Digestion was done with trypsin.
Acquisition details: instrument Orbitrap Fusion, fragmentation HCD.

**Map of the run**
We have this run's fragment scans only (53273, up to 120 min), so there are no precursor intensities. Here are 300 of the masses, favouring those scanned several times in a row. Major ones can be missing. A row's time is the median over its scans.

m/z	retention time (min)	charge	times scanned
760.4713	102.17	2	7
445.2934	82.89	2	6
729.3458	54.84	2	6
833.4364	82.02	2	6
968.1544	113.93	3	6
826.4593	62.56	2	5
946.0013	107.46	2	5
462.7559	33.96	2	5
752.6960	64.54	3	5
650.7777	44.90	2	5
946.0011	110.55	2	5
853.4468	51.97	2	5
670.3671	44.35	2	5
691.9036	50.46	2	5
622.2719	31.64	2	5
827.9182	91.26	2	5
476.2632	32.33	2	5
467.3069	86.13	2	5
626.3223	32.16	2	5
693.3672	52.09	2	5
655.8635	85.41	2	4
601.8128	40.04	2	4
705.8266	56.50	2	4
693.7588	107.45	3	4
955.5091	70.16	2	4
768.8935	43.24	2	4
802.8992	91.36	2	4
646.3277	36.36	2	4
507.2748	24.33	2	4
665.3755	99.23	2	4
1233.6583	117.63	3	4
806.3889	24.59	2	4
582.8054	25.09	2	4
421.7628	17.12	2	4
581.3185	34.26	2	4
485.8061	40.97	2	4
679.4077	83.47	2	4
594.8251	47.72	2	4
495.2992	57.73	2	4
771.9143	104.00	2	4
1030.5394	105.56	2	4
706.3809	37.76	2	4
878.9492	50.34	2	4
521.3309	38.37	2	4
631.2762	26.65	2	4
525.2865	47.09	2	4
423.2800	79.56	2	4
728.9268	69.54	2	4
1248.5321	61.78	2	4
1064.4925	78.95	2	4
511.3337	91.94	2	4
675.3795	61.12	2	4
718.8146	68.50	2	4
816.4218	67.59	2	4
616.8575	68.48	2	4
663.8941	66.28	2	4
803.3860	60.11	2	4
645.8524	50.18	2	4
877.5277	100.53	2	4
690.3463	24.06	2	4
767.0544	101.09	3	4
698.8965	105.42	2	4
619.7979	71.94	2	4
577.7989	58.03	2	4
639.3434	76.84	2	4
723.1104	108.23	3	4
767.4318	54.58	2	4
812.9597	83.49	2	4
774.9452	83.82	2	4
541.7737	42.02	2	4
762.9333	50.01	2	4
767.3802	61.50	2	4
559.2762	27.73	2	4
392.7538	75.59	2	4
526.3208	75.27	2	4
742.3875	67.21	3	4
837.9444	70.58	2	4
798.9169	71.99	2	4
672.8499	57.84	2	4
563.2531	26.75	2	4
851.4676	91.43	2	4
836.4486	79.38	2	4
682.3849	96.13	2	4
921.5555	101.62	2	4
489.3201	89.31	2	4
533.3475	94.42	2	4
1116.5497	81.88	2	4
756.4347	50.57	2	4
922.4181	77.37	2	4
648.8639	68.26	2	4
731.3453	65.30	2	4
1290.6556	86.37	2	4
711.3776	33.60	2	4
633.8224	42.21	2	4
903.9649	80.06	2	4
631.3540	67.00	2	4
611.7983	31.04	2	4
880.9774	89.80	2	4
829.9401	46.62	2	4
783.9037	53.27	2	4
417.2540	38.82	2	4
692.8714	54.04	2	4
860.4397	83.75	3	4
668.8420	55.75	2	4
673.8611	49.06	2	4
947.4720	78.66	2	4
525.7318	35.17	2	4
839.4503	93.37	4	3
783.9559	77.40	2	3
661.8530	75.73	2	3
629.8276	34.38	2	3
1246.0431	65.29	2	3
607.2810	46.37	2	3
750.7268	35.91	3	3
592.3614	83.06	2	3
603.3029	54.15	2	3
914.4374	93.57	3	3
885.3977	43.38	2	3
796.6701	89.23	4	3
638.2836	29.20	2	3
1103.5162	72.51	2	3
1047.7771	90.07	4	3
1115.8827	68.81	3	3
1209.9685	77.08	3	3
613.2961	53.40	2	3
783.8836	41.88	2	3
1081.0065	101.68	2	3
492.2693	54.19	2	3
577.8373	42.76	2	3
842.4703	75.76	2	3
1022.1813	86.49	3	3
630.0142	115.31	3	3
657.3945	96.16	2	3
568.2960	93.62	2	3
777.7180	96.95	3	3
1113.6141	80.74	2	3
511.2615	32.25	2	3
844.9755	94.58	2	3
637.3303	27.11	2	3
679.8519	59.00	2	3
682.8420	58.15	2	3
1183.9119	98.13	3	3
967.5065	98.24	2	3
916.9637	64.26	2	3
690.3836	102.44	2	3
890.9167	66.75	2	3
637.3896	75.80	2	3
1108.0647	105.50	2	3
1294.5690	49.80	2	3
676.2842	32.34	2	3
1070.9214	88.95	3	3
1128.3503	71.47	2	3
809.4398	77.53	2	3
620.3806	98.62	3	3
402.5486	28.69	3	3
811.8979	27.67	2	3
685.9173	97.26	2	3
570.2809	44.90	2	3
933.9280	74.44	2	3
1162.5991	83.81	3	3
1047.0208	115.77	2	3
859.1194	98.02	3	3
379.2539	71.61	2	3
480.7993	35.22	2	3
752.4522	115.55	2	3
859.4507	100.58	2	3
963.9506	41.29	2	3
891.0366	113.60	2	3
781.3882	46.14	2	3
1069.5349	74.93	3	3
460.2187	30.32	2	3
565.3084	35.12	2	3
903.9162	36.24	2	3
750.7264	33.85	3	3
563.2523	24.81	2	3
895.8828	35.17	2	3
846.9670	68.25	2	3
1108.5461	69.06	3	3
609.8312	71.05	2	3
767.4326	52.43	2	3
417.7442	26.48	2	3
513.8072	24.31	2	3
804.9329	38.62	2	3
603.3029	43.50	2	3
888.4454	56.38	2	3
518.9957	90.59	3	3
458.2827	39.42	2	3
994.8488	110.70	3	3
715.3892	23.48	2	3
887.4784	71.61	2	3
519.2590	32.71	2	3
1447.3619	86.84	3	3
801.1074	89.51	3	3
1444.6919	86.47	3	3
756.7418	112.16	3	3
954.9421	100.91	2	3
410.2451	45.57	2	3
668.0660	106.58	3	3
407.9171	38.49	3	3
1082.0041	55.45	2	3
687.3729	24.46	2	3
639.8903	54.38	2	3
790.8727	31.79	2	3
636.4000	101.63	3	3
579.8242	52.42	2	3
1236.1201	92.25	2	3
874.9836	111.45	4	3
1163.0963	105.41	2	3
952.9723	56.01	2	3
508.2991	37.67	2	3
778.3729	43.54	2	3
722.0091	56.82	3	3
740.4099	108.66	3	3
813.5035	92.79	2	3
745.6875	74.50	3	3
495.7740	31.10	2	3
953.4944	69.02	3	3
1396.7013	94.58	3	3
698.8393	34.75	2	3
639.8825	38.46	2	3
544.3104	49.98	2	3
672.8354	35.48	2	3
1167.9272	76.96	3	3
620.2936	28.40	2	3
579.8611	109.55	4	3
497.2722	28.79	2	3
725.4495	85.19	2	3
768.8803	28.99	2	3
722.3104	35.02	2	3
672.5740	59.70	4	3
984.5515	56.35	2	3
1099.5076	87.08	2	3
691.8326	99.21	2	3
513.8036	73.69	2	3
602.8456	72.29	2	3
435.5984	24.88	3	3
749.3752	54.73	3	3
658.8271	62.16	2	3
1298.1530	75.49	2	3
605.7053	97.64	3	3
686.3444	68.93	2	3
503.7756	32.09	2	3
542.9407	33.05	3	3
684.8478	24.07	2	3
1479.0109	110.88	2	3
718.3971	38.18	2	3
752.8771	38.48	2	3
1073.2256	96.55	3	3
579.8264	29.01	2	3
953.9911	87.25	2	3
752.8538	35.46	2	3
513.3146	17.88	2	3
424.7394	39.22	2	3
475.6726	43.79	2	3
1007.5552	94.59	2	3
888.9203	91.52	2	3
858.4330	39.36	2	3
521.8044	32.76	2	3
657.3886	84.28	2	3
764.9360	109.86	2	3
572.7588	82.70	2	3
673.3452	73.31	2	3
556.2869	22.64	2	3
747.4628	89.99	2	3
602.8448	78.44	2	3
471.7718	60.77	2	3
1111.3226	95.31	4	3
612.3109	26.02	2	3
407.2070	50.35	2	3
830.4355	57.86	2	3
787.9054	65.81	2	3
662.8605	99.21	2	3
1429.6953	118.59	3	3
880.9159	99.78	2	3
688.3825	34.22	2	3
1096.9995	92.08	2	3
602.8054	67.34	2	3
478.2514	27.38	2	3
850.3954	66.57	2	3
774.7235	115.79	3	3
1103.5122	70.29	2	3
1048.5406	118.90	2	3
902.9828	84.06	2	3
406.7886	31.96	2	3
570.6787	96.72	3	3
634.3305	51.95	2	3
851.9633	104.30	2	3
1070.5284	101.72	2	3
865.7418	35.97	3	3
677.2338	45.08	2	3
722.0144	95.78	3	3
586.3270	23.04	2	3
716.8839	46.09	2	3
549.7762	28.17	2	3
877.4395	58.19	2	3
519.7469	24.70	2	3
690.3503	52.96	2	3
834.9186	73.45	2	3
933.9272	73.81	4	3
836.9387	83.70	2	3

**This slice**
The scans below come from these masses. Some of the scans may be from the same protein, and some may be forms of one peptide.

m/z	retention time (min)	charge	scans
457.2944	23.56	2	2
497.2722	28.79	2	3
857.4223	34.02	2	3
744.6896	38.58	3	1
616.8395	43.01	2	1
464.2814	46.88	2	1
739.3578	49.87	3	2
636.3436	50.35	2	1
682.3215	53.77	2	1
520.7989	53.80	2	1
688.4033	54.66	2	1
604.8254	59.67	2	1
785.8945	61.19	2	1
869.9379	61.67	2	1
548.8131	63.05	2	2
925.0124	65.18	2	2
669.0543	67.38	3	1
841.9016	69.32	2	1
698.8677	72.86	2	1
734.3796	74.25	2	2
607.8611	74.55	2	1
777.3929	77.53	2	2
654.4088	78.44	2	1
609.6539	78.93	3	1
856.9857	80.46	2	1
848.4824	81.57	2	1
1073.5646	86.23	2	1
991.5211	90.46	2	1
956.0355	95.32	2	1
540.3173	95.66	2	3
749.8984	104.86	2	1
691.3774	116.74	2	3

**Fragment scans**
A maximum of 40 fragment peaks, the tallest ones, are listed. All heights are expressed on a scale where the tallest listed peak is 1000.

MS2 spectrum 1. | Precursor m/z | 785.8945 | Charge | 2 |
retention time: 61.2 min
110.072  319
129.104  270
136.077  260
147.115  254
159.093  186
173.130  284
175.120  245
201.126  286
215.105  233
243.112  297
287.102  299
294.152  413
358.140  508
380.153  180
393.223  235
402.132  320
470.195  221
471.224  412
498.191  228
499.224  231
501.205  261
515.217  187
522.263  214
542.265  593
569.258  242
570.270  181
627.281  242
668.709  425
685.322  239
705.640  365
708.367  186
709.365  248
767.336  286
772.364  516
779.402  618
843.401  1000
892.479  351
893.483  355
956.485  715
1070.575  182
Peak labels: 147.115 -> y1 +K; 294.152 -> y2 +M(+15.99); 393.223 -> y3 +V; 522.263 -> y4 +E; 772.364 -> y6 +SY; 843.401 -> y7 +A; 956.485 -> y8 +L; 215.105 -> b2 +VD; 501.205 -> b5 +GND; 129.104 -> y1-H2O; 708.367 -> y6-CH4SO; 779.402 -> y7-CH4SO; 709.365 -> b7-H2O; 287.102 -> DGN internal; 402.132 -> DGND internal; 136.077 -> Y immonium
Proposed peptides:
#1 VDGNDLLASYEVM(+15.99)K as its M+1 isotope [90%]

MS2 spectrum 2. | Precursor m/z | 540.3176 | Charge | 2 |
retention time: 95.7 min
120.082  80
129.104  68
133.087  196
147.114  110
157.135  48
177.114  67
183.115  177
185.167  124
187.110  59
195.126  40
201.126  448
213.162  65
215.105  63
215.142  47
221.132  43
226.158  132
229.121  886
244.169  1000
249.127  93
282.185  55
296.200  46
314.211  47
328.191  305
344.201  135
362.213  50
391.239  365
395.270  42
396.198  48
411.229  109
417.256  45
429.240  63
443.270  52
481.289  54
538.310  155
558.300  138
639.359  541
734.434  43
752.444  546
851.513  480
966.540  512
Peak labels: 147.114 -> y1 +K; 244.169 -> y2 +P; 391.239 -> y3 +F; 538.310 -> y4 +F; 639.359 -> y5 +T; 752.444 -> y6 +L; 851.513 -> y7 +V; 966.540 -> y8 +D; 229.121 -> b2 +ID; 328.191 -> b3 +V; 129.104 -> y1-H2O; 226.158 -> y2-H2O; 734.434 -> y6-H2O; 417.256 -> y7-H2O(2+); 201.126 -> a2; 185.167 -> VL-CO internal; 187.110 -> DV-CO internal; 213.162 -> VL internal; 215.105 -> DV internal; 215.142 -> LT internal; 221.132 -> TF-CO internal; 249.127 -> TF internal; 296.200 -> VLT-H2O internal; 314.211 -> VLT internal; 344.201 -> LTF-H2O internal; 362.213 -> LTF internal; 396.198 -> TFF internal; 429.240 -> DVLT internal; 120.082 -> F immonium
Proposed peptides:
#1 IDVLTFFPK [99%]

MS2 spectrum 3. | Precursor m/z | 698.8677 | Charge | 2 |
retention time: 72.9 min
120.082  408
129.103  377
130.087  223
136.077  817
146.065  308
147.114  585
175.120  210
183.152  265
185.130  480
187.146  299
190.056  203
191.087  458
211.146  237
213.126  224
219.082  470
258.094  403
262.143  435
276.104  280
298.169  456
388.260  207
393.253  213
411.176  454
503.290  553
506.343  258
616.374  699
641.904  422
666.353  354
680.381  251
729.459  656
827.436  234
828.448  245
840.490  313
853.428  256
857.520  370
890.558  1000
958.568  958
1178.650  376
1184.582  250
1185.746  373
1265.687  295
Peak labels: 147.114 -> y1 +K; 388.260 -> y3 +QL; 503.290 -> y4 +D; 616.374 -> y5 +I; 729.459 -> y6 +I; 857.520 -> y7 +Q; 958.568 -> y8 +T; 1178.650 -> y10 +GY; 1265.687 -> y11 +S; 219.082 -> b2 +MS; 276.104 -> b3 +G; 129.103 -> y1-H2O; 130.087 -> y1-NH3; 840.490 -> y7-NH3; 258.094 -> b3-H2O; 191.087 -> a2; 136.077 -> Y immonium
Proposed peptides:
#1 MSGYTQIIDQLK [99%]

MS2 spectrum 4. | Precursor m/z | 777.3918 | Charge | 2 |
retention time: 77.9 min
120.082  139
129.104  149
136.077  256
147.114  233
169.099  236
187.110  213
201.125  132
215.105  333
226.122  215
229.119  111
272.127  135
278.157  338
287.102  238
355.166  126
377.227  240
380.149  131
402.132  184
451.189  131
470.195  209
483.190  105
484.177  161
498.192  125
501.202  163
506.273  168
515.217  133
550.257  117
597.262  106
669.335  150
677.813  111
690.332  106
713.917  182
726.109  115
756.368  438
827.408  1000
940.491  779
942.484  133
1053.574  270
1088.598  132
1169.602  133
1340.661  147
Peak labels: 147.114 -> y1 +K; 278.157 -> y2 +M; 377.227 -> y3 +V; 506.273 -> y4 +E; 669.335 -> y5 +Y; 756.368 -> y6 +S; 827.408 -> y7 +A; 940.491 -> y8 +L; 1053.574 -> y9 +L; 215.105 -> b2 +VD; 272.127 -> b3 +G; 501.202 -> b5 +ND; 129.104 -> y1-H2O; 483.190 -> b5-H2O; 484.177 -> b5-NH3; 597.262 -> b6-NH3; 187.110 -> a2; 201.125 -> DL-CO internal; 229.119 -> DL internal; 287.102 -> DGN internal; 380.149 -> SYE internal; 402.132 -> DGND internal; 451.189 -> ASYE internal; 136.077 -> Y immonium
Proposed peptides:
#1 VDGNDLLASYEVMK [99%]

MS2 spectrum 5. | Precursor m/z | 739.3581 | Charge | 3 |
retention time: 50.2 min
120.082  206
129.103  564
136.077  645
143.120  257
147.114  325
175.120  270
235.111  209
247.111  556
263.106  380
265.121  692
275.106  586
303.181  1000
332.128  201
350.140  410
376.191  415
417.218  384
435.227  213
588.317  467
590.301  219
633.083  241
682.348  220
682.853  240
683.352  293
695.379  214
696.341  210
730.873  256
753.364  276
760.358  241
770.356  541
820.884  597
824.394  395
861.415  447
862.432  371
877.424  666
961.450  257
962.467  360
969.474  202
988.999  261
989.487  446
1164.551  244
Peak labels: 175.120 -> y1 +R; 303.181 -> y2 +Q; 590.301 -> y5 +TAD; 753.364 -> y6 +Y; 824.394 -> y7 +A; 961.450 -> y8 +H; 770.356 -> y14(2+); 820.884 -> y15(2+) +T; 877.424 -> y16(2+) +L; 962.467 -> y18(2+) +GI; 696.341 -> y19(3+) +Y; 350.140 -> b3 +EYG; 275.106 -> b2-H2O; 332.128 -> b3-H2O; 265.121 -> a2; 235.111 -> AY internal; 136.077 -> Y immonium
Proposed peptides:
#1 EYGILTGSMTTTHAYTADQR [99%]

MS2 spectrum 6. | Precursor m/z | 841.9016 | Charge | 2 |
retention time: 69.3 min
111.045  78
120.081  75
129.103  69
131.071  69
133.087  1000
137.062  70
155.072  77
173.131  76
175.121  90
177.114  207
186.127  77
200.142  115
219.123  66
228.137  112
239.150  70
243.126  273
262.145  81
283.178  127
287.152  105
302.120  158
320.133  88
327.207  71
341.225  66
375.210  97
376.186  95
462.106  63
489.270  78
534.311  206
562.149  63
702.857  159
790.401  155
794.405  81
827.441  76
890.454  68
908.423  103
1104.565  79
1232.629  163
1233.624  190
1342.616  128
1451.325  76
Peak labels: 262.145 -> y2 +DK; 376.186 -> y3 +N; 489.270 -> y4 +L; 790.401 -> y7 +SN(+0.98)V; 1104.565 -> y10 +NSI; 1232.629 -> y12 +GA; 320.133 -> b3 +TSM; 129.103 -> y1-H2O; 302.120 -> b3-H2O; 1233.624 -> y12 M+1
Proposed peptides:
#1 TSMMGANSISN(+0.98)VLNDK [85%]

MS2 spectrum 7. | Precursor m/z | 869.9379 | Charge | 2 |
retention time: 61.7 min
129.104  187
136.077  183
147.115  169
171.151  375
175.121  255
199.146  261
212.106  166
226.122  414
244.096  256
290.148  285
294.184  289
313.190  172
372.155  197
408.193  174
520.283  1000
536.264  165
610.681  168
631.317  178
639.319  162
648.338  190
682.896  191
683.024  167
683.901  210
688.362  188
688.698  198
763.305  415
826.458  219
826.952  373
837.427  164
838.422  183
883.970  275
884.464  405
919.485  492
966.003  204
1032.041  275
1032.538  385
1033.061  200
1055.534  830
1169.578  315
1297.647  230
Peak labels: 147.115 -> y1 +K; 294.184 -> y2 +F; 520.283 -> y4 +PE; 648.338 -> y5 +Q; 1055.534 -> y8 +PFY; 1169.578 -> y9 +N; 1297.647 -> y11 +GA; 199.146 -> b2 +VV; 313.190 -> b3 +N; 129.104 -> y1-H2O; 631.317 -> y5-NH3; 171.151 -> a2; 372.155 -> NEGA internal; 408.193 -> PFY internal; 136.077 -> Y immonium
Proposed peptides:
#1 VVNEGANPFYQPEFK [99%]

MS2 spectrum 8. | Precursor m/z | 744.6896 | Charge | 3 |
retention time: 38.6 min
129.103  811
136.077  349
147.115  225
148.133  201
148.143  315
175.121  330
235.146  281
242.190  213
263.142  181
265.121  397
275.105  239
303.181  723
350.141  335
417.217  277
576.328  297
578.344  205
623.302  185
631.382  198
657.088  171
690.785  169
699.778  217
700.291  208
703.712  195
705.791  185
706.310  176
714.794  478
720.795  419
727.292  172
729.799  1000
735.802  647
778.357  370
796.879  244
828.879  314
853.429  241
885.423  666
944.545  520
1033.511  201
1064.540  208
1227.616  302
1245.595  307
Relative to scan 5, the neutral mass is about 15.99 Da heavier. Recurring here: scan 5's b3, y1 and y2. Moved by the same mass, divided by the ion's charge: scan 5's y14(2+) to 778.357, y15(2+) to 828.879, y16(2+) to 885.423.
Peak labels: 175.121 -> y1 +R; 303.181 -> y2 +Q; 778.357 -> y14(2+); 828.879 -> y15(2+) +T; 885.423 -> y16(2+) +L; 350.141 -> b3 +EYG; 796.879 -> y15-CH4SO(2+); 275.105 -> b2-H2O; 265.121 -> a2; 136.077 -> Y immonium
Proposed peptides:
#1 EYGILTGSM(+15.99)TTTHAYTADQR [90%]

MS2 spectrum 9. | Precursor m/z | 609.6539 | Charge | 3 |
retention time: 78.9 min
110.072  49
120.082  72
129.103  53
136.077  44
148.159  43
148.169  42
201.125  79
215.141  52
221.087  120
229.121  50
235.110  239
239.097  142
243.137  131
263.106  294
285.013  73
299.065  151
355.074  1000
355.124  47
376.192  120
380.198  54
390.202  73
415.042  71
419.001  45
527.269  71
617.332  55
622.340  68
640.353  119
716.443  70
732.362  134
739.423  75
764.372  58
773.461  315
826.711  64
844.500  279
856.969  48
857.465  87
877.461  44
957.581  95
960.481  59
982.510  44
Peak labels: 390.202 -> y3 +NEK; 617.332 -> y5 +NL; 732.362 -> y6 +D; 960.481 -> y8 +DL; 243.137 -> b2 +EL; 380.198 -> b3 +H; 527.269 -> b4 +F; 640.353 -> b5 +L; 739.423 -> b6 +V; 982.510 -> b8 +QD; 129.103 -> y1-H2O; 622.340 -> b5-H2O; 215.141 -> a2; 110.072 -> H immonium; 120.082 -> F immonium
Proposed peptides:
#1 ELHFLVQDLDNLNEK [99%]
Probably mixed in: DFLAGGVAAAISK, 2+, precursor 610.35. Ions: 263.106 -> b2; 376.192 -> b3; 716.443 -> y8; 773.461 -> y9; 844.500 -> y10; 957.581 -> y11

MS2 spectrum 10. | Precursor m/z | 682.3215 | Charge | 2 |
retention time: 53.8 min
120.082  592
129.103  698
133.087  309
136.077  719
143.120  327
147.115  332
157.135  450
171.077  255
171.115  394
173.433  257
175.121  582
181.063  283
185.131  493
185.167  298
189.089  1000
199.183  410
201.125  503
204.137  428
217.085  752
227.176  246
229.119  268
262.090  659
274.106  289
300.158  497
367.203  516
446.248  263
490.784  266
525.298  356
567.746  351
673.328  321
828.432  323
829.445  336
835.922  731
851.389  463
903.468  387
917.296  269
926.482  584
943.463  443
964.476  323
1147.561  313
Peak labels: 147.115 -> y1 +K; 204.137 -> y2 +G; 367.203 -> y3 +Y; 828.432 -> y7; 943.463 -> y8 +D; 1147.561 -> y10 +GF; 217.085 -> b2 +SE; 274.106 -> b3 +G; 129.103 -> y1-H2O; 189.089 -> a2; 120.082 -> F immonium; 136.077 -> Y immonium
Proposed peptides:
#1 SEGFDYQGLYGK [99%]

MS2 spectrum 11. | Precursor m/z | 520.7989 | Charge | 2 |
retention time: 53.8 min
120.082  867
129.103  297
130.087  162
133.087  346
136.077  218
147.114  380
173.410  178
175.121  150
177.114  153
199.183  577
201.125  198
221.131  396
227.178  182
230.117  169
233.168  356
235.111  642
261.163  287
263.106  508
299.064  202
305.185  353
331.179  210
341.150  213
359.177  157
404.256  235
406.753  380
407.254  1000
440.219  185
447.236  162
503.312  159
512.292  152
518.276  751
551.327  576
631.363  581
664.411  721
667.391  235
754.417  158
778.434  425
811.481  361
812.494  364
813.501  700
Peak labels: 147.114 -> y1 +K; 305.185 -> y3 +GT; 404.256 -> y4 +V; 551.327 -> y5 +F; 664.411 -> y6 +I; 811.481 -> y7 +F; 230.117 -> b3 +GAT; 129.103 -> y1-H2O; 130.087 -> y1-NH3; 359.177 -> b4-H2O; 512.292 -> p-NH3(2+); 120.082 -> F immonium
Proposed peptides:
#1 GATFIFVGTK [99%]

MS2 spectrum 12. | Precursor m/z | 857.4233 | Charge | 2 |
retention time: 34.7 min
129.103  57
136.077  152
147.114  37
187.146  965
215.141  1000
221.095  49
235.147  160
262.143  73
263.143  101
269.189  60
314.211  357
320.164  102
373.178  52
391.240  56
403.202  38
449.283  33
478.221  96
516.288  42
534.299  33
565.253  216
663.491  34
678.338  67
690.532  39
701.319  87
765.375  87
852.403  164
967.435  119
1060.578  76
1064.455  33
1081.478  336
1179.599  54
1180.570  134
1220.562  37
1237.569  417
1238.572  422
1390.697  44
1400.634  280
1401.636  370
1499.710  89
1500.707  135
Peak labels: 147.114 -> y1 +K; 262.143 -> y2 +D; 478.221 -> y4 +SE; 565.253 -> y5 +S; 678.338 -> y6 +L; 765.375 -> y7 +S; 852.403 -> y8 +S; 967.435 -> y9 +D; 1081.478 -> y10 +N; 1237.569 -> y12 +GV; 1400.634 -> y13 +Y; 1499.710 -> y14 +V; 215.141 -> b2 +TI; 314.211 -> b3 +V; 534.299 -> b5 +YG; 129.103 -> y1-H2O; 373.178 -> y3-H2O; 1064.455 -> y10-NH3; 516.288 -> b5-H2O; 187.146 -> a2; 221.095 -> YG internal; 235.147 -> VY-CO internal; 263.143 -> VY internal; 320.164 -> VYG internal; 136.077 -> Y immonium; 1238.572 -> y12 M+1; 1401.636 -> y13 M+1; 1500.707 -> y14 M+1
Proposed peptides:
#1 TIVYGVNDSSLSSEDK [99%]

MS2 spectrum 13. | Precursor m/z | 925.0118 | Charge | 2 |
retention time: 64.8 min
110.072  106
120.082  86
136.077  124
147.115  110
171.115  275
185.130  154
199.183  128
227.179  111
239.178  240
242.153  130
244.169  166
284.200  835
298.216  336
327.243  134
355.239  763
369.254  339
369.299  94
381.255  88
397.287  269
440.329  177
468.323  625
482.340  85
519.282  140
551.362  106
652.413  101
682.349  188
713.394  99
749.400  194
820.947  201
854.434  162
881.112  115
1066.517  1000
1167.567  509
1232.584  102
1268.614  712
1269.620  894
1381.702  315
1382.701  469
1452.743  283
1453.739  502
Peak labels: 147.115 -> y1 +K; 244.169 -> y2 +P; 519.282 -> y5 +TSS; 682.349 -> y6 +Y; 854.434 -> y8 +TA; 1066.517 -> y10 +PD; 1167.567 -> y11 +T; 1268.614 -> y12 +T; 1381.702 -> y13 +I; 1452.743 -> y14 +A; 171.115 -> b2 +VA; 284.200 -> b3 +I; 397.287 -> b4 +I; 468.323 -> b5 +A; 440.329 -> a5; 185.130 -> AI internal; 199.183 -> II-CO internal; 227.179 -> II internal; 298.216 -> AII internal; 369.254 -> AIIA internal; 136.077 -> Y immonium; 1269.620 -> y12 M+1; 1382.701 -> y13 M+1
Proposed peptides:
#1 VAIIAITTPDTAYTSSPK [99%]

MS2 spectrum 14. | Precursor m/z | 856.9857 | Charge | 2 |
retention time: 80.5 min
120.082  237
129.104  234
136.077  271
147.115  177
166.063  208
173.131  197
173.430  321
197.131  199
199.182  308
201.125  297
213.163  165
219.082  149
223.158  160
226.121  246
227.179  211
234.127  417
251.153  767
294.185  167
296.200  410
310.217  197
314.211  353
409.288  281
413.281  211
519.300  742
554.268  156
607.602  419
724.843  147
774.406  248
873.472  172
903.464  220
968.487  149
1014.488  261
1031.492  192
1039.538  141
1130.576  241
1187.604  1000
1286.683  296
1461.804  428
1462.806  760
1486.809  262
Peak labels: 147.115 -> y1 +K; 774.406 -> y7; 903.464 -> y8 +E; 1130.576 -> y10 +VQ; 1187.604 -> y11 +G; 1286.683 -> y12 +V; 1486.809 -> y14 +SL; 227.179 -> b2 +LL; 314.211 -> b3 +S; 129.104 -> y1-H2O; 1014.488 -> y9-NH3; 296.200 -> b3-H2O; 409.288 -> b4-H2O; 199.182 -> a2; 413.281 -> LSLV internal
Proposed peptides:
#1 LLSLVGVQEGVDNIEK [99%]

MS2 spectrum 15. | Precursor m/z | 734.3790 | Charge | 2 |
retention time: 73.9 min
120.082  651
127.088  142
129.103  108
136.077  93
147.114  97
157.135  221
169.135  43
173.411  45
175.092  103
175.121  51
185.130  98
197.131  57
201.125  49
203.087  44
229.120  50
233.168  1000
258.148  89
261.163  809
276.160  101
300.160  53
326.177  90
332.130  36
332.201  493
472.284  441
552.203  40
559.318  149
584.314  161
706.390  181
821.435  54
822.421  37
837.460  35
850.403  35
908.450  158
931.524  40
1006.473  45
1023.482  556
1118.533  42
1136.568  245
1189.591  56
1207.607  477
Peak labels: 147.114 -> y1 +K; 276.160 -> y2 +E; 472.284 -> y4 +PV; 559.318 -> y5 +S; 706.390 -> y6 +F; 908.450 -> y8 +SD; 1023.482 -> y9 +D; 1136.568 -> y10 +I; 1207.607 -> y11 +A; 261.163 -> b2 +FL; 332.201 -> b3 +A; 129.103 -> y1-H2O; 258.148 -> y2-H2O; 1189.591 -> y11-H2O; 233.168 -> a2; 157.135 -> LA-CO internal; 169.135 -> PV-CO internal; 185.130 -> LA internal; 197.131 -> PV internal; 201.125 -> ID-CO internal; 229.120 -> ID internal; 300.160 -> AID internal; 326.177 -> PVE internal; 120.082 -> F immonium
Proposed peptides:
#1 FLAIDSDFSPVEK [99%]

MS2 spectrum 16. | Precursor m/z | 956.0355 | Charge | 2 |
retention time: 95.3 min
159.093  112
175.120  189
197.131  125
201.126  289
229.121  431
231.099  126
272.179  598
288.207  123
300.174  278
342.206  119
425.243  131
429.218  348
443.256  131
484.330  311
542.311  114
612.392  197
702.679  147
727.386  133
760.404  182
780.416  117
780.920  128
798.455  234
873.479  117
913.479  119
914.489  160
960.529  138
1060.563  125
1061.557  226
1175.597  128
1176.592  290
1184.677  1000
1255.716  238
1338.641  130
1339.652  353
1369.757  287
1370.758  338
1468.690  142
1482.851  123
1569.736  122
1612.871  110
Peak labels: 175.120 -> y1 +R; 288.207 -> y2 +L; 760.404 -> y6; 1184.677 -> y10; 1255.716 -> y11 +A; 1369.757 -> y12 +N; 1482.851 -> y13 +L; 300.174 -> b2 +WI; 429.218 -> b3 +E; 727.386 -> b6 +LNA; 272.179 -> a2; 159.093 -> W immonium; 1370.758 -> y12 M+1
Proposed peptides:
#1 WIELNAPTLITQNELR [99%]

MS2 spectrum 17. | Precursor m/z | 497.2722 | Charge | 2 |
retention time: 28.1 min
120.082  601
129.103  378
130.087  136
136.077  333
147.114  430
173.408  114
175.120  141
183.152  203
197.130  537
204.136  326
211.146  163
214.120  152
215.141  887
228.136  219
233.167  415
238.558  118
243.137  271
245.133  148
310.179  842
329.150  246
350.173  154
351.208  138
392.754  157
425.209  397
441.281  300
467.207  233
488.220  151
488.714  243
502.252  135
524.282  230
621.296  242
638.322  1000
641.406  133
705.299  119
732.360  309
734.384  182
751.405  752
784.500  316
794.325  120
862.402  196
Peak labels: 147.114 -> y1 +K; 310.179 -> y2 +Y; 425.209 -> y3 +D; 524.282 -> y4 +V; 638.322 -> y5 +N; 751.405 -> y6 +I; 243.137 -> b2 +EL; 129.103 -> y1-H2O; 130.087 -> y1-NH3; 621.296 -> y5-NH3; 734.384 -> y6-NH3; 215.141 -> a2; 214.120 -> NV internal; 228.136 -> IN internal; 329.150 -> NVD internal; 136.077 -> Y immonium
Proposed peptides:
#1 ELINVDYK [99%]

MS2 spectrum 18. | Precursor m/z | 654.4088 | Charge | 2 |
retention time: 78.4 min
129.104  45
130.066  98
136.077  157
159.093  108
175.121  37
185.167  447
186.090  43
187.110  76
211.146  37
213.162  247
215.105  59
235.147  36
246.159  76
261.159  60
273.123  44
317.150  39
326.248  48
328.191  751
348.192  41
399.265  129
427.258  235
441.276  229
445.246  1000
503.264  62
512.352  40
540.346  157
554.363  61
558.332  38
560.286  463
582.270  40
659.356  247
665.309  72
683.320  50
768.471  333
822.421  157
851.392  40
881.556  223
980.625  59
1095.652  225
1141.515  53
Peak labels: 261.159 -> y3 +GGK; 348.192 -> y4 +S; 445.246 -> y5 +P; 558.332 -> y6 +I; 768.471 -> y8 +LP; 881.556 -> y9 +L; 980.625 -> y10 +V; 1095.652 -> y11 +D; 213.162 -> b2 +VI; 328.191 -> b3 +D; 427.258 -> b4 +V; 540.346 -> b5 +L; 129.104 -> y1-H2O; 187.110 -> y2-NH3; 185.167 -> a2; 399.265 -> a4; 512.352 -> a5; 211.146 -> LP internal; 215.105 -> DV internal; 326.248 -> VLL internal; 441.276 -> IDVL internal
Proposed peptides:
#1 VIDVLLPIPSGGK [99%]
Probably mixed in: NAHSATTWSGQYVGGAEAR, 3+, precursor 654.98. Ions: 175.121 -> y1; 186.090 -> b2; 246.159 -> y2; 503.264 -> y5; 560.286 -> y6; 582.270 -> b6; 659.356 -> y7; 683.320 -> b7; 822.421 -> y8; 1141.515 -> b11

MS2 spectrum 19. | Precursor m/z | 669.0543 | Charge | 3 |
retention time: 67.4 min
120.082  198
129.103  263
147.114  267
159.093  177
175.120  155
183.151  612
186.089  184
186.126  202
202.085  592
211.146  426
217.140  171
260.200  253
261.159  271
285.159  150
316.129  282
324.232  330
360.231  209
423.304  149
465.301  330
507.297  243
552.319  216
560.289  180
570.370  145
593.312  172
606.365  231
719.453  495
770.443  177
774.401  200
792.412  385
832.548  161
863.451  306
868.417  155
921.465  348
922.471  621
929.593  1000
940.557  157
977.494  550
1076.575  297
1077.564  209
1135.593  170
Peak labels: 147.114 -> y1 +K; 261.159 -> y2 +N; 360.231 -> y3 +V; 507.297 -> y4 +F; 606.365 -> y5 +V; 719.453 -> y6 +I; 832.548 -> y7 +I; 929.593 -> y8 +P; 465.301 -> y8(2+); 593.312 -> b6; 792.412 -> b8 +QA; 863.451 -> b9 +A; 977.494 -> b10 +N; 1076.575 -> b11 +V; 129.103 -> y1-H2O; 774.401 -> b8-H2O; 183.151 -> PI-CO internal; 186.089 -> AN internal; 211.146 -> PI internal; 285.159 -> ANV internal; 324.232 -> PII internal; 423.304 -> VPII internal; 570.370 -> PIIVF internal; 120.082 -> F immonium
Proposed peptides:
#1 EAIAHAQAANVPIIVFVNK [99%]

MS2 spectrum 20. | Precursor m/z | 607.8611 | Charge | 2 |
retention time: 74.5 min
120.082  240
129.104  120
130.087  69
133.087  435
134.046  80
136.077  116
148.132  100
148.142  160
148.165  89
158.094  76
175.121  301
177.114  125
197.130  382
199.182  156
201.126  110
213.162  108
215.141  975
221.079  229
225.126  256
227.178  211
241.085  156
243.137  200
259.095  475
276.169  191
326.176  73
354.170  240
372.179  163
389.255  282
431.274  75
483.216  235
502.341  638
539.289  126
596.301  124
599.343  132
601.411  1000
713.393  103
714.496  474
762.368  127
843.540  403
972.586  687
Peak labels: 175.121 -> y1 +R; 276.169 -> y2 +T; 389.255 -> y3 +L; 502.341 -> y4 +L; 601.411 -> y5 +V; 714.496 -> y6 +I; 843.540 -> y7 +E; 972.586 -> y8 +E; 243.137 -> b2 +EI; 372.179 -> b3 +E; 158.094 -> y1-NH3; 225.126 -> b2-H2O; 354.170 -> b3-H2O; 483.216 -> b4-H2O; 596.301 -> b5-H2O; 215.141 -> a2; 599.343 -> p-NH3(2+); 199.182 -> LL-CO internal; 213.162 -> IV internal; 227.178 -> LL internal; 241.085 -> EE-H2O internal; 259.095 -> EE internal
Proposed peptides:
#1 EIEEIVLLTR [99%]

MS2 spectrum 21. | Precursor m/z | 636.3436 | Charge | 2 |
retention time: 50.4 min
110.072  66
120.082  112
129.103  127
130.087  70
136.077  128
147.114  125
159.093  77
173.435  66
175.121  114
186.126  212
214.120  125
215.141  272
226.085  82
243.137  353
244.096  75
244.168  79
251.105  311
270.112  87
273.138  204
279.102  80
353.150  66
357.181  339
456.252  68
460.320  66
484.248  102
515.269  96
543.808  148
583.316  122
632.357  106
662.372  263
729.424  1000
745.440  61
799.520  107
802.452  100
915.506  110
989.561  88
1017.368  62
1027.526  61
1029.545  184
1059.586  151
Peak labels: 147.114 -> y1 +K; 460.320 -> y4 +TIV; 632.357 -> y6 +GD; 729.424 -> y7 +P; 915.506 -> y8 +W; 1029.545 -> y9 +N; 515.269 -> y9(2+); 243.137 -> b2 +IE; 357.181 -> b3 +N; 129.103 -> y1-H2O; 130.087 -> y1-NH3; 215.141 -> a2; 226.085 -> EN-H2O internal; 244.096 -> EN internal; 270.112 -> PGD internal; 484.248 -> PGDTI internal; 583.316 -> PGDTIV internal; 159.093 -> W immonium
Proposed peptides:
#1 IENWPGDTIVK [99%]

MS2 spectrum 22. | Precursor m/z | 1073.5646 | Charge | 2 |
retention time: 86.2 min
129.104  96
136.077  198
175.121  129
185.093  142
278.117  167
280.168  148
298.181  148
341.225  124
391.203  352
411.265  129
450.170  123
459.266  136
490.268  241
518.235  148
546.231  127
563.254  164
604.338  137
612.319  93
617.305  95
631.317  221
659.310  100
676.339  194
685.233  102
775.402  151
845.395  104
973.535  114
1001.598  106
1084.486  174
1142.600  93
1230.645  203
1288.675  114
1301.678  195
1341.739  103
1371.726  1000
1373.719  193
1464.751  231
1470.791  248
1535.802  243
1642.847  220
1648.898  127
Peak labels: 604.338 -> y6; 1371.726 -> y13; 1470.791 -> y14 +V; 450.170 -> b4; 563.254 -> b5 +L; 676.339 -> b6 +L; 775.402 -> b7 +V; 129.104 -> y1-H2O; 546.231 -> b5-NH3; 659.310 -> b6-NH3; 341.225 -> NLL internal; 391.203 -> YNL internal; 136.077 -> Y immonium
Proposed peptides:
#1 GDYNLLVPDQNLSISEGAIK [90%]

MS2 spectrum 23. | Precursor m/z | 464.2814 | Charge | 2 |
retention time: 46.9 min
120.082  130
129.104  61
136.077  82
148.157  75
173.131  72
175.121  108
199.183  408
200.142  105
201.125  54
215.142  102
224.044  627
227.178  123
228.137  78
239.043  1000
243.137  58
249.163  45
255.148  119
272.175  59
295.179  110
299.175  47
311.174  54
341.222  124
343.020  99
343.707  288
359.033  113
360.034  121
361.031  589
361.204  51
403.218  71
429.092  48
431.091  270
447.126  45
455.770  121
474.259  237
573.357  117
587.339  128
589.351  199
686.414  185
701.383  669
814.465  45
Peak labels: 175.121 -> y1 +R; 272.175 -> y2 +P; 403.218 -> y3 +M; 474.259 -> y4 +A; 587.339 -> y5 +I; 701.383 -> y6 +N; 814.465 -> y7 +I; 227.178 -> b2 +LI; 341.222 -> b3 +N; 255.148 -> y2-NH3; 199.183 -> a2; 455.770 -> p-NH3(2+); 299.175 -> NIA internal
Proposed peptides:
#1 LINIAMPR [99%]

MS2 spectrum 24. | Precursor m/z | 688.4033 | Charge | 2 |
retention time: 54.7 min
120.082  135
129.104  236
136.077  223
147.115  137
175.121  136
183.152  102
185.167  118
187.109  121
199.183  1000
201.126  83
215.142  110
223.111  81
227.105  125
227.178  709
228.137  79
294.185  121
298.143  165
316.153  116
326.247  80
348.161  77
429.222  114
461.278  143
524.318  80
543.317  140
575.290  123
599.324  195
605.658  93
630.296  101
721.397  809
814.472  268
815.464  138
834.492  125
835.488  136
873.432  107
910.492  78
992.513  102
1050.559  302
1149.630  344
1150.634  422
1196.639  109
Peak labels: 147.115 -> y1 +K; 461.278 -> y4 +SVQ; 721.397 -> y6 +PY; 1050.559 -> y9 +SEI; 1149.630 -> y10 +V; 227.178 -> b2 +II; 326.247 -> b3 +V; 129.104 -> y1-H2O; 524.318 -> b5-H2O; 199.183 -> a2; 187.109 -> VS internal; 228.137 -> VQ internal; 298.143 -> VSE-H2O internal; 316.153 -> VSE internal; 348.161 -> PYS internal; 575.290 -> PYSVQ internal; 136.077 -> Y immonium; 1150.634 -> y10 M+1
Proposed peptides:
#1 IIVSEIPYSVQK [90%]

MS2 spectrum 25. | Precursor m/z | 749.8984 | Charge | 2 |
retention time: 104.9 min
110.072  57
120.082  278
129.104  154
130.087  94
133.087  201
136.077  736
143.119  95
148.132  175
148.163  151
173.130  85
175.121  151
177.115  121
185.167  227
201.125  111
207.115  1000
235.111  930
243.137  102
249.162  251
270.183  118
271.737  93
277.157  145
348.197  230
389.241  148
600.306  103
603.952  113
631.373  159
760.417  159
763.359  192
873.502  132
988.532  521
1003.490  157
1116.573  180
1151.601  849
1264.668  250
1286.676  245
Peak labels: 389.241 -> y3 +LEK; 631.373 -> y5 +EL; 760.417 -> y6 +E; 873.502 -> y7 +L; 988.532 -> y8 +D; 1151.601 -> y9 +Y; 235.111 -> b2 +AY; 348.197 -> b3 +I; 129.104 -> y1-H2O; 130.087 -> y1-NH3; 207.115 -> a2; 243.137 -> LE internal; 249.162 -> YI-CO internal; 277.157 -> YI internal; 136.077 -> Y immonium
Proposed peptides:
#1 AYIYDLEELLEK [99%]

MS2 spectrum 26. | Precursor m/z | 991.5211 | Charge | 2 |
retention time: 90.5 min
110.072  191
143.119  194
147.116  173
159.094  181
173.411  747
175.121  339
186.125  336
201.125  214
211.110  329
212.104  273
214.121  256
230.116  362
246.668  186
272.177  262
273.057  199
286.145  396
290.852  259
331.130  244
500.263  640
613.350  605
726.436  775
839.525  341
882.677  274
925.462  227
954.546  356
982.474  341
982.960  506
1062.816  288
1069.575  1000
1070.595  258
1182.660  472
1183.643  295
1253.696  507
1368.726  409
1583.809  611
Peak labels: 175.121 -> y1 +R; 272.177 -> y2 +P; 500.263 -> y4 +NN; 613.350 -> y5 +I; 726.436 -> y6 +L; 839.525 -> y7 +I; 954.546 -> y8 +D; 1069.575 -> y9 +D; 1182.660 -> y10 +I; 1253.696 -> y11 +A; 1368.726 -> y12 +D; 1583.809 -> y14 +SQ; 286.145 -> b3 +EVG; 211.110 -> b2-H2O; 201.125 -> a2; 212.104 -> NP internal; 331.130 -> SQD internal
Proposed peptides:
#1 EVGISQDAIDDILINNPR [99%]

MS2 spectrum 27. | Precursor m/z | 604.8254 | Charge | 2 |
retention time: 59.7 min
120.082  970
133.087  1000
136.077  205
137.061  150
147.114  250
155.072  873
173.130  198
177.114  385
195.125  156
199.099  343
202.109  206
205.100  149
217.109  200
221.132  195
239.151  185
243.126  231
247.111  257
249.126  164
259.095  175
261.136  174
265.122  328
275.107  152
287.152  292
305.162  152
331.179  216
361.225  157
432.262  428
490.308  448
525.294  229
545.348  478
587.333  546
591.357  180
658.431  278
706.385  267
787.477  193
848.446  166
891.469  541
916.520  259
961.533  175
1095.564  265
Peak labels: 147.114 -> y1 +K; 490.308 -> y4 +PFV; 591.357 -> y5 +T; 706.385 -> y6 +D; 891.469 -> y8 +GQ; 1095.564 -> y10 +GF; 120.082 -> F immonium
Proposed peptides:
#1 LGFGQDTPFVK [99%]

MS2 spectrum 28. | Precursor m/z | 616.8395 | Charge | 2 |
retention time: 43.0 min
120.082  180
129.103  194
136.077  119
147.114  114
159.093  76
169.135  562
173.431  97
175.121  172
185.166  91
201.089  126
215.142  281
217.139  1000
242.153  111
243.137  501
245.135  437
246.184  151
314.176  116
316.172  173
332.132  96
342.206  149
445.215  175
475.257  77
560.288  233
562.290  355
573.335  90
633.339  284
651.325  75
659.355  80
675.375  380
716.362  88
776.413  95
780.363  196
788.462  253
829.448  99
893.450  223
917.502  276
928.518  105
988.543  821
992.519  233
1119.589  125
Peak labels: 147.114 -> y1 +K; 246.184 -> y2 +V; 475.257 -> y4 +ND; 562.290 -> y5 +S; 675.375 -> y6 +I; 788.462 -> y7 +I; 917.502 -> y8 +E; 988.543 -> y9 +A; 1119.589 -> y10 +M; 245.135 -> b2 +IM; 316.172 -> b3 +A; 445.215 -> b4 +E; 129.103 -> y1-H2O; 217.139 -> a2; 201.089 -> AE internal; 314.176 -> AEI internal; 332.132 -> MAE internal
Proposed peptides:
#1 IMAEIISNDVK [99%]
Probably mixed in: IEVIEIM(+15.99)TDR, 2+, precursor 617.83. Ions: 175.121 -> y1; 243.137 -> b2; 342.206 -> b3; 651.325 -> y5; 780.363 -> y6; 893.450 -> y7; 992.519 -> y8

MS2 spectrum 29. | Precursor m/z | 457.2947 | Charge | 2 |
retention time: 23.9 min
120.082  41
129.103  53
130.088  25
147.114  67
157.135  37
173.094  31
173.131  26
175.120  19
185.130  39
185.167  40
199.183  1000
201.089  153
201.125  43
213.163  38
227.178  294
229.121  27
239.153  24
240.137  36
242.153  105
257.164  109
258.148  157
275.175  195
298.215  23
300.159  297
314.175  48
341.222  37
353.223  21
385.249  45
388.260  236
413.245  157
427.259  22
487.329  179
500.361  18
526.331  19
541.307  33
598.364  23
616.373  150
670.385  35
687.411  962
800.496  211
Peak labels: 147.114 -> y1 +K; 487.329 -> y4 +LNL; 616.373 -> y5 +E; 687.411 -> y6 +A; 800.496 -> y7 +L; 227.178 -> b2 +IL; 298.215 -> b3 +A; 427.259 -> b4 +E; 129.103 -> y1-H2O; 130.088 -> y1-NH3; 598.364 -> y5-H2O; 670.385 -> y6-NH3; 199.183 -> a2; 157.135 -> LA-CO internal; 173.094 -> AE-CO internal; 185.130 -> LA internal; 201.089 -> AE internal; 314.175 -> LAE internal; 341.222 -> LNL internal
Proposed peptides:
#1 ILAELNLK [99%]

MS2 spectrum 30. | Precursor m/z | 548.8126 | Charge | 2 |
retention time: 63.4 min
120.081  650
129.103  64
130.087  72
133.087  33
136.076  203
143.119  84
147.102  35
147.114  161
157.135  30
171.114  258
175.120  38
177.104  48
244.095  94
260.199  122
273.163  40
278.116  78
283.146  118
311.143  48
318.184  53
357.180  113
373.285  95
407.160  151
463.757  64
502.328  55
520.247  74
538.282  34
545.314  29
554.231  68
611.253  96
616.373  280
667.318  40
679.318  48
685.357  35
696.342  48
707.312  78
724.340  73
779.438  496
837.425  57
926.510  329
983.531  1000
Peak labels: 147.114 -> y1 +K; 260.199 -> y2 +I; 373.285 -> y3 +I; 502.328 -> y4 +E; 616.373 -> y5 +N; 779.438 -> y6 +Y; 926.510 -> y7 +F; 463.757 -> y7(2+); 983.531 -> y8 +G; 171.114 -> b2 +IG; 318.184 -> b3 +F; 724.340 -> b6 +YNE; 837.425 -> b7 +I; 129.103 -> y1-H2O; 130.087 -> y1-NH3; 707.312 -> b6-NH3; 143.119 -> a2; 696.342 -> a6; 244.095 -> NE internal; 278.116 -> YN internal; 283.146 -> FY-CO internal; 311.143 -> FY internal; 357.180 -> NEI internal; 407.160 -> YNE internal; 520.247 -> YNEI internal; 554.231 -> FYNE internal; 120.081 -> F immonium; 136.076 -> Y immonium
Proposed peptides:
#1 IGFYNEIIK [99%]

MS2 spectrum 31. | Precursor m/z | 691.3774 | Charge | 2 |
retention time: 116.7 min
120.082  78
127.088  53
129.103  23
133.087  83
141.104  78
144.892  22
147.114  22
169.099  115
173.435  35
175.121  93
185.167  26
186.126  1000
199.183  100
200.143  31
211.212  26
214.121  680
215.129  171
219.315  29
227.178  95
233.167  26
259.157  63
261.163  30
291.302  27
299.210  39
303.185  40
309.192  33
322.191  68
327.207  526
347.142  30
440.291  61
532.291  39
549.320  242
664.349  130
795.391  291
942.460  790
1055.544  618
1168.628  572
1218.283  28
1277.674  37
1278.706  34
Peak labels: 175.121 -> y1 +R; 322.191 -> y2 +F; 549.320 -> y4 +NI; 664.349 -> y5 +D; 795.391 -> y6 +M; 942.460 -> y7 +F; 1055.544 -> y8 +L; 1168.628 -> y9 +L; 214.121 -> b2 +NV; 327.207 -> b3 +L; 440.291 -> b4 +L; 532.291 -> y4-NH3; 309.192 -> b3-H2O; 186.126 -> a2; 299.210 -> a3; 199.183 -> LL-CO internal; 227.178 -> LL internal; 233.167 -> LF-CO internal; 261.163 -> LF internal; 120.082 -> F immonium
Proposed peptides:
#1 NVLLFMDNIFR [99%]

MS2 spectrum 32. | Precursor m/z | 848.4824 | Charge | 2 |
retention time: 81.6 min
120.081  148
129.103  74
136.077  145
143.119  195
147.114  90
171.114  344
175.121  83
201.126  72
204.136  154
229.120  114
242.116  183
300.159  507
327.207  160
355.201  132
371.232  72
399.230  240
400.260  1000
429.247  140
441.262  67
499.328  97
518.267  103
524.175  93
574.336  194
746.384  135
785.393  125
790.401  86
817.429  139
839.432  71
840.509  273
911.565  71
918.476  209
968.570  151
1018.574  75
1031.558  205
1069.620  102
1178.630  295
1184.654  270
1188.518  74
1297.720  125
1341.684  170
Peak labels: 147.114 -> y1 +K; 204.136 -> y2 +G; 400.260 -> y4 +PV; 499.328 -> y5 +V; 840.509 -> y8 +PIM; 968.570 -> y10 +GA; 1069.620 -> y11 +T; 1184.654 -> y12 +D; 1297.720 -> y13 +I; 171.114 -> b2 +GL; 300.159 -> b3 +E; 399.230 -> b4 +V; 129.103 -> y1-H2O; 143.119 -> a2; 371.232 -> a4; 201.126 -> EV-CO internal; 229.120 -> EV internal
Proposed peptides:
#1 GLEVIDTGAPIMVPVGK [99%]
Probably mixed in: SPGLYFLTAGDQGTLR, 2+, precursor 848.45. Ions: 175.121 -> y1; 242.116 -> b3; 355.201 -> b4; 518.267 -> b5; 574.336 -> y5; 746.384 -> y7; 817.429 -> y8; 918.476 -> y9; 1031.558 -> y10; 1178.630 -> y11

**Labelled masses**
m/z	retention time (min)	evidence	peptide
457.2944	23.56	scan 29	ILAELNLK
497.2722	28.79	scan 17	ELINVDYK
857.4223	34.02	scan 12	TIVYGVNDSSLSSEDK
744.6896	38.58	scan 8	EYGILTGSM(+15.99)TTTHAYTADQR
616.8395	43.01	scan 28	IMAEIISNDVK
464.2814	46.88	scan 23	LINIAMPR
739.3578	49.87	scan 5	EYGILTGSMTTTHAYTADQR
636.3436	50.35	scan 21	IENWPGDTIVK
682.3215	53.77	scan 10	SEGFDYQGLYGK
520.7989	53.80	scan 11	GATFIFVGTK
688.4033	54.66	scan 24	IIVSEIPYSVQK
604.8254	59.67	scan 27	LGFGQDTPFVK
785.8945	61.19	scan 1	VDGNDLLASYEVM(+15.99)K as its M+1 isotope
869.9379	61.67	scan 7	VVNEGANPFYQPEFK
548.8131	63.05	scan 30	IGFYNEIIK
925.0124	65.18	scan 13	VAIIAITTPDTAYTSSPK
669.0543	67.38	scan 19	EAIAHAQAANVPIIVFVNK
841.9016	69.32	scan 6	TSMMGANSISN(+0.98)VLNDK
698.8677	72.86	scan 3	MSGYTQIIDQLK
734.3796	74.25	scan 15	FLAIDSDFSPVEK
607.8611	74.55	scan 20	EIEEIVLLTR
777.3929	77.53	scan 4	VDGNDLLASYEVMK
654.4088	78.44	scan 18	VIDVLLPIPSGGK
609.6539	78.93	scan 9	ELHFLVQDLDNLNEK
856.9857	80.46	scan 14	LLSLVGVQEGVDNIEK
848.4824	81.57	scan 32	GLEVIDTGAPIMVPVGK
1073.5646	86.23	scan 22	GDYNLLVPDQNLSISEGAIK
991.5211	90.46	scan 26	EVGISQDAIDDILINNPR
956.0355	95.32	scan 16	WIELNAPTLITQNELR
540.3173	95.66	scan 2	IDVLTFFPK
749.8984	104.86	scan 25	AYIYDLEELLEK
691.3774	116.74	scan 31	NVLLFMDNIFR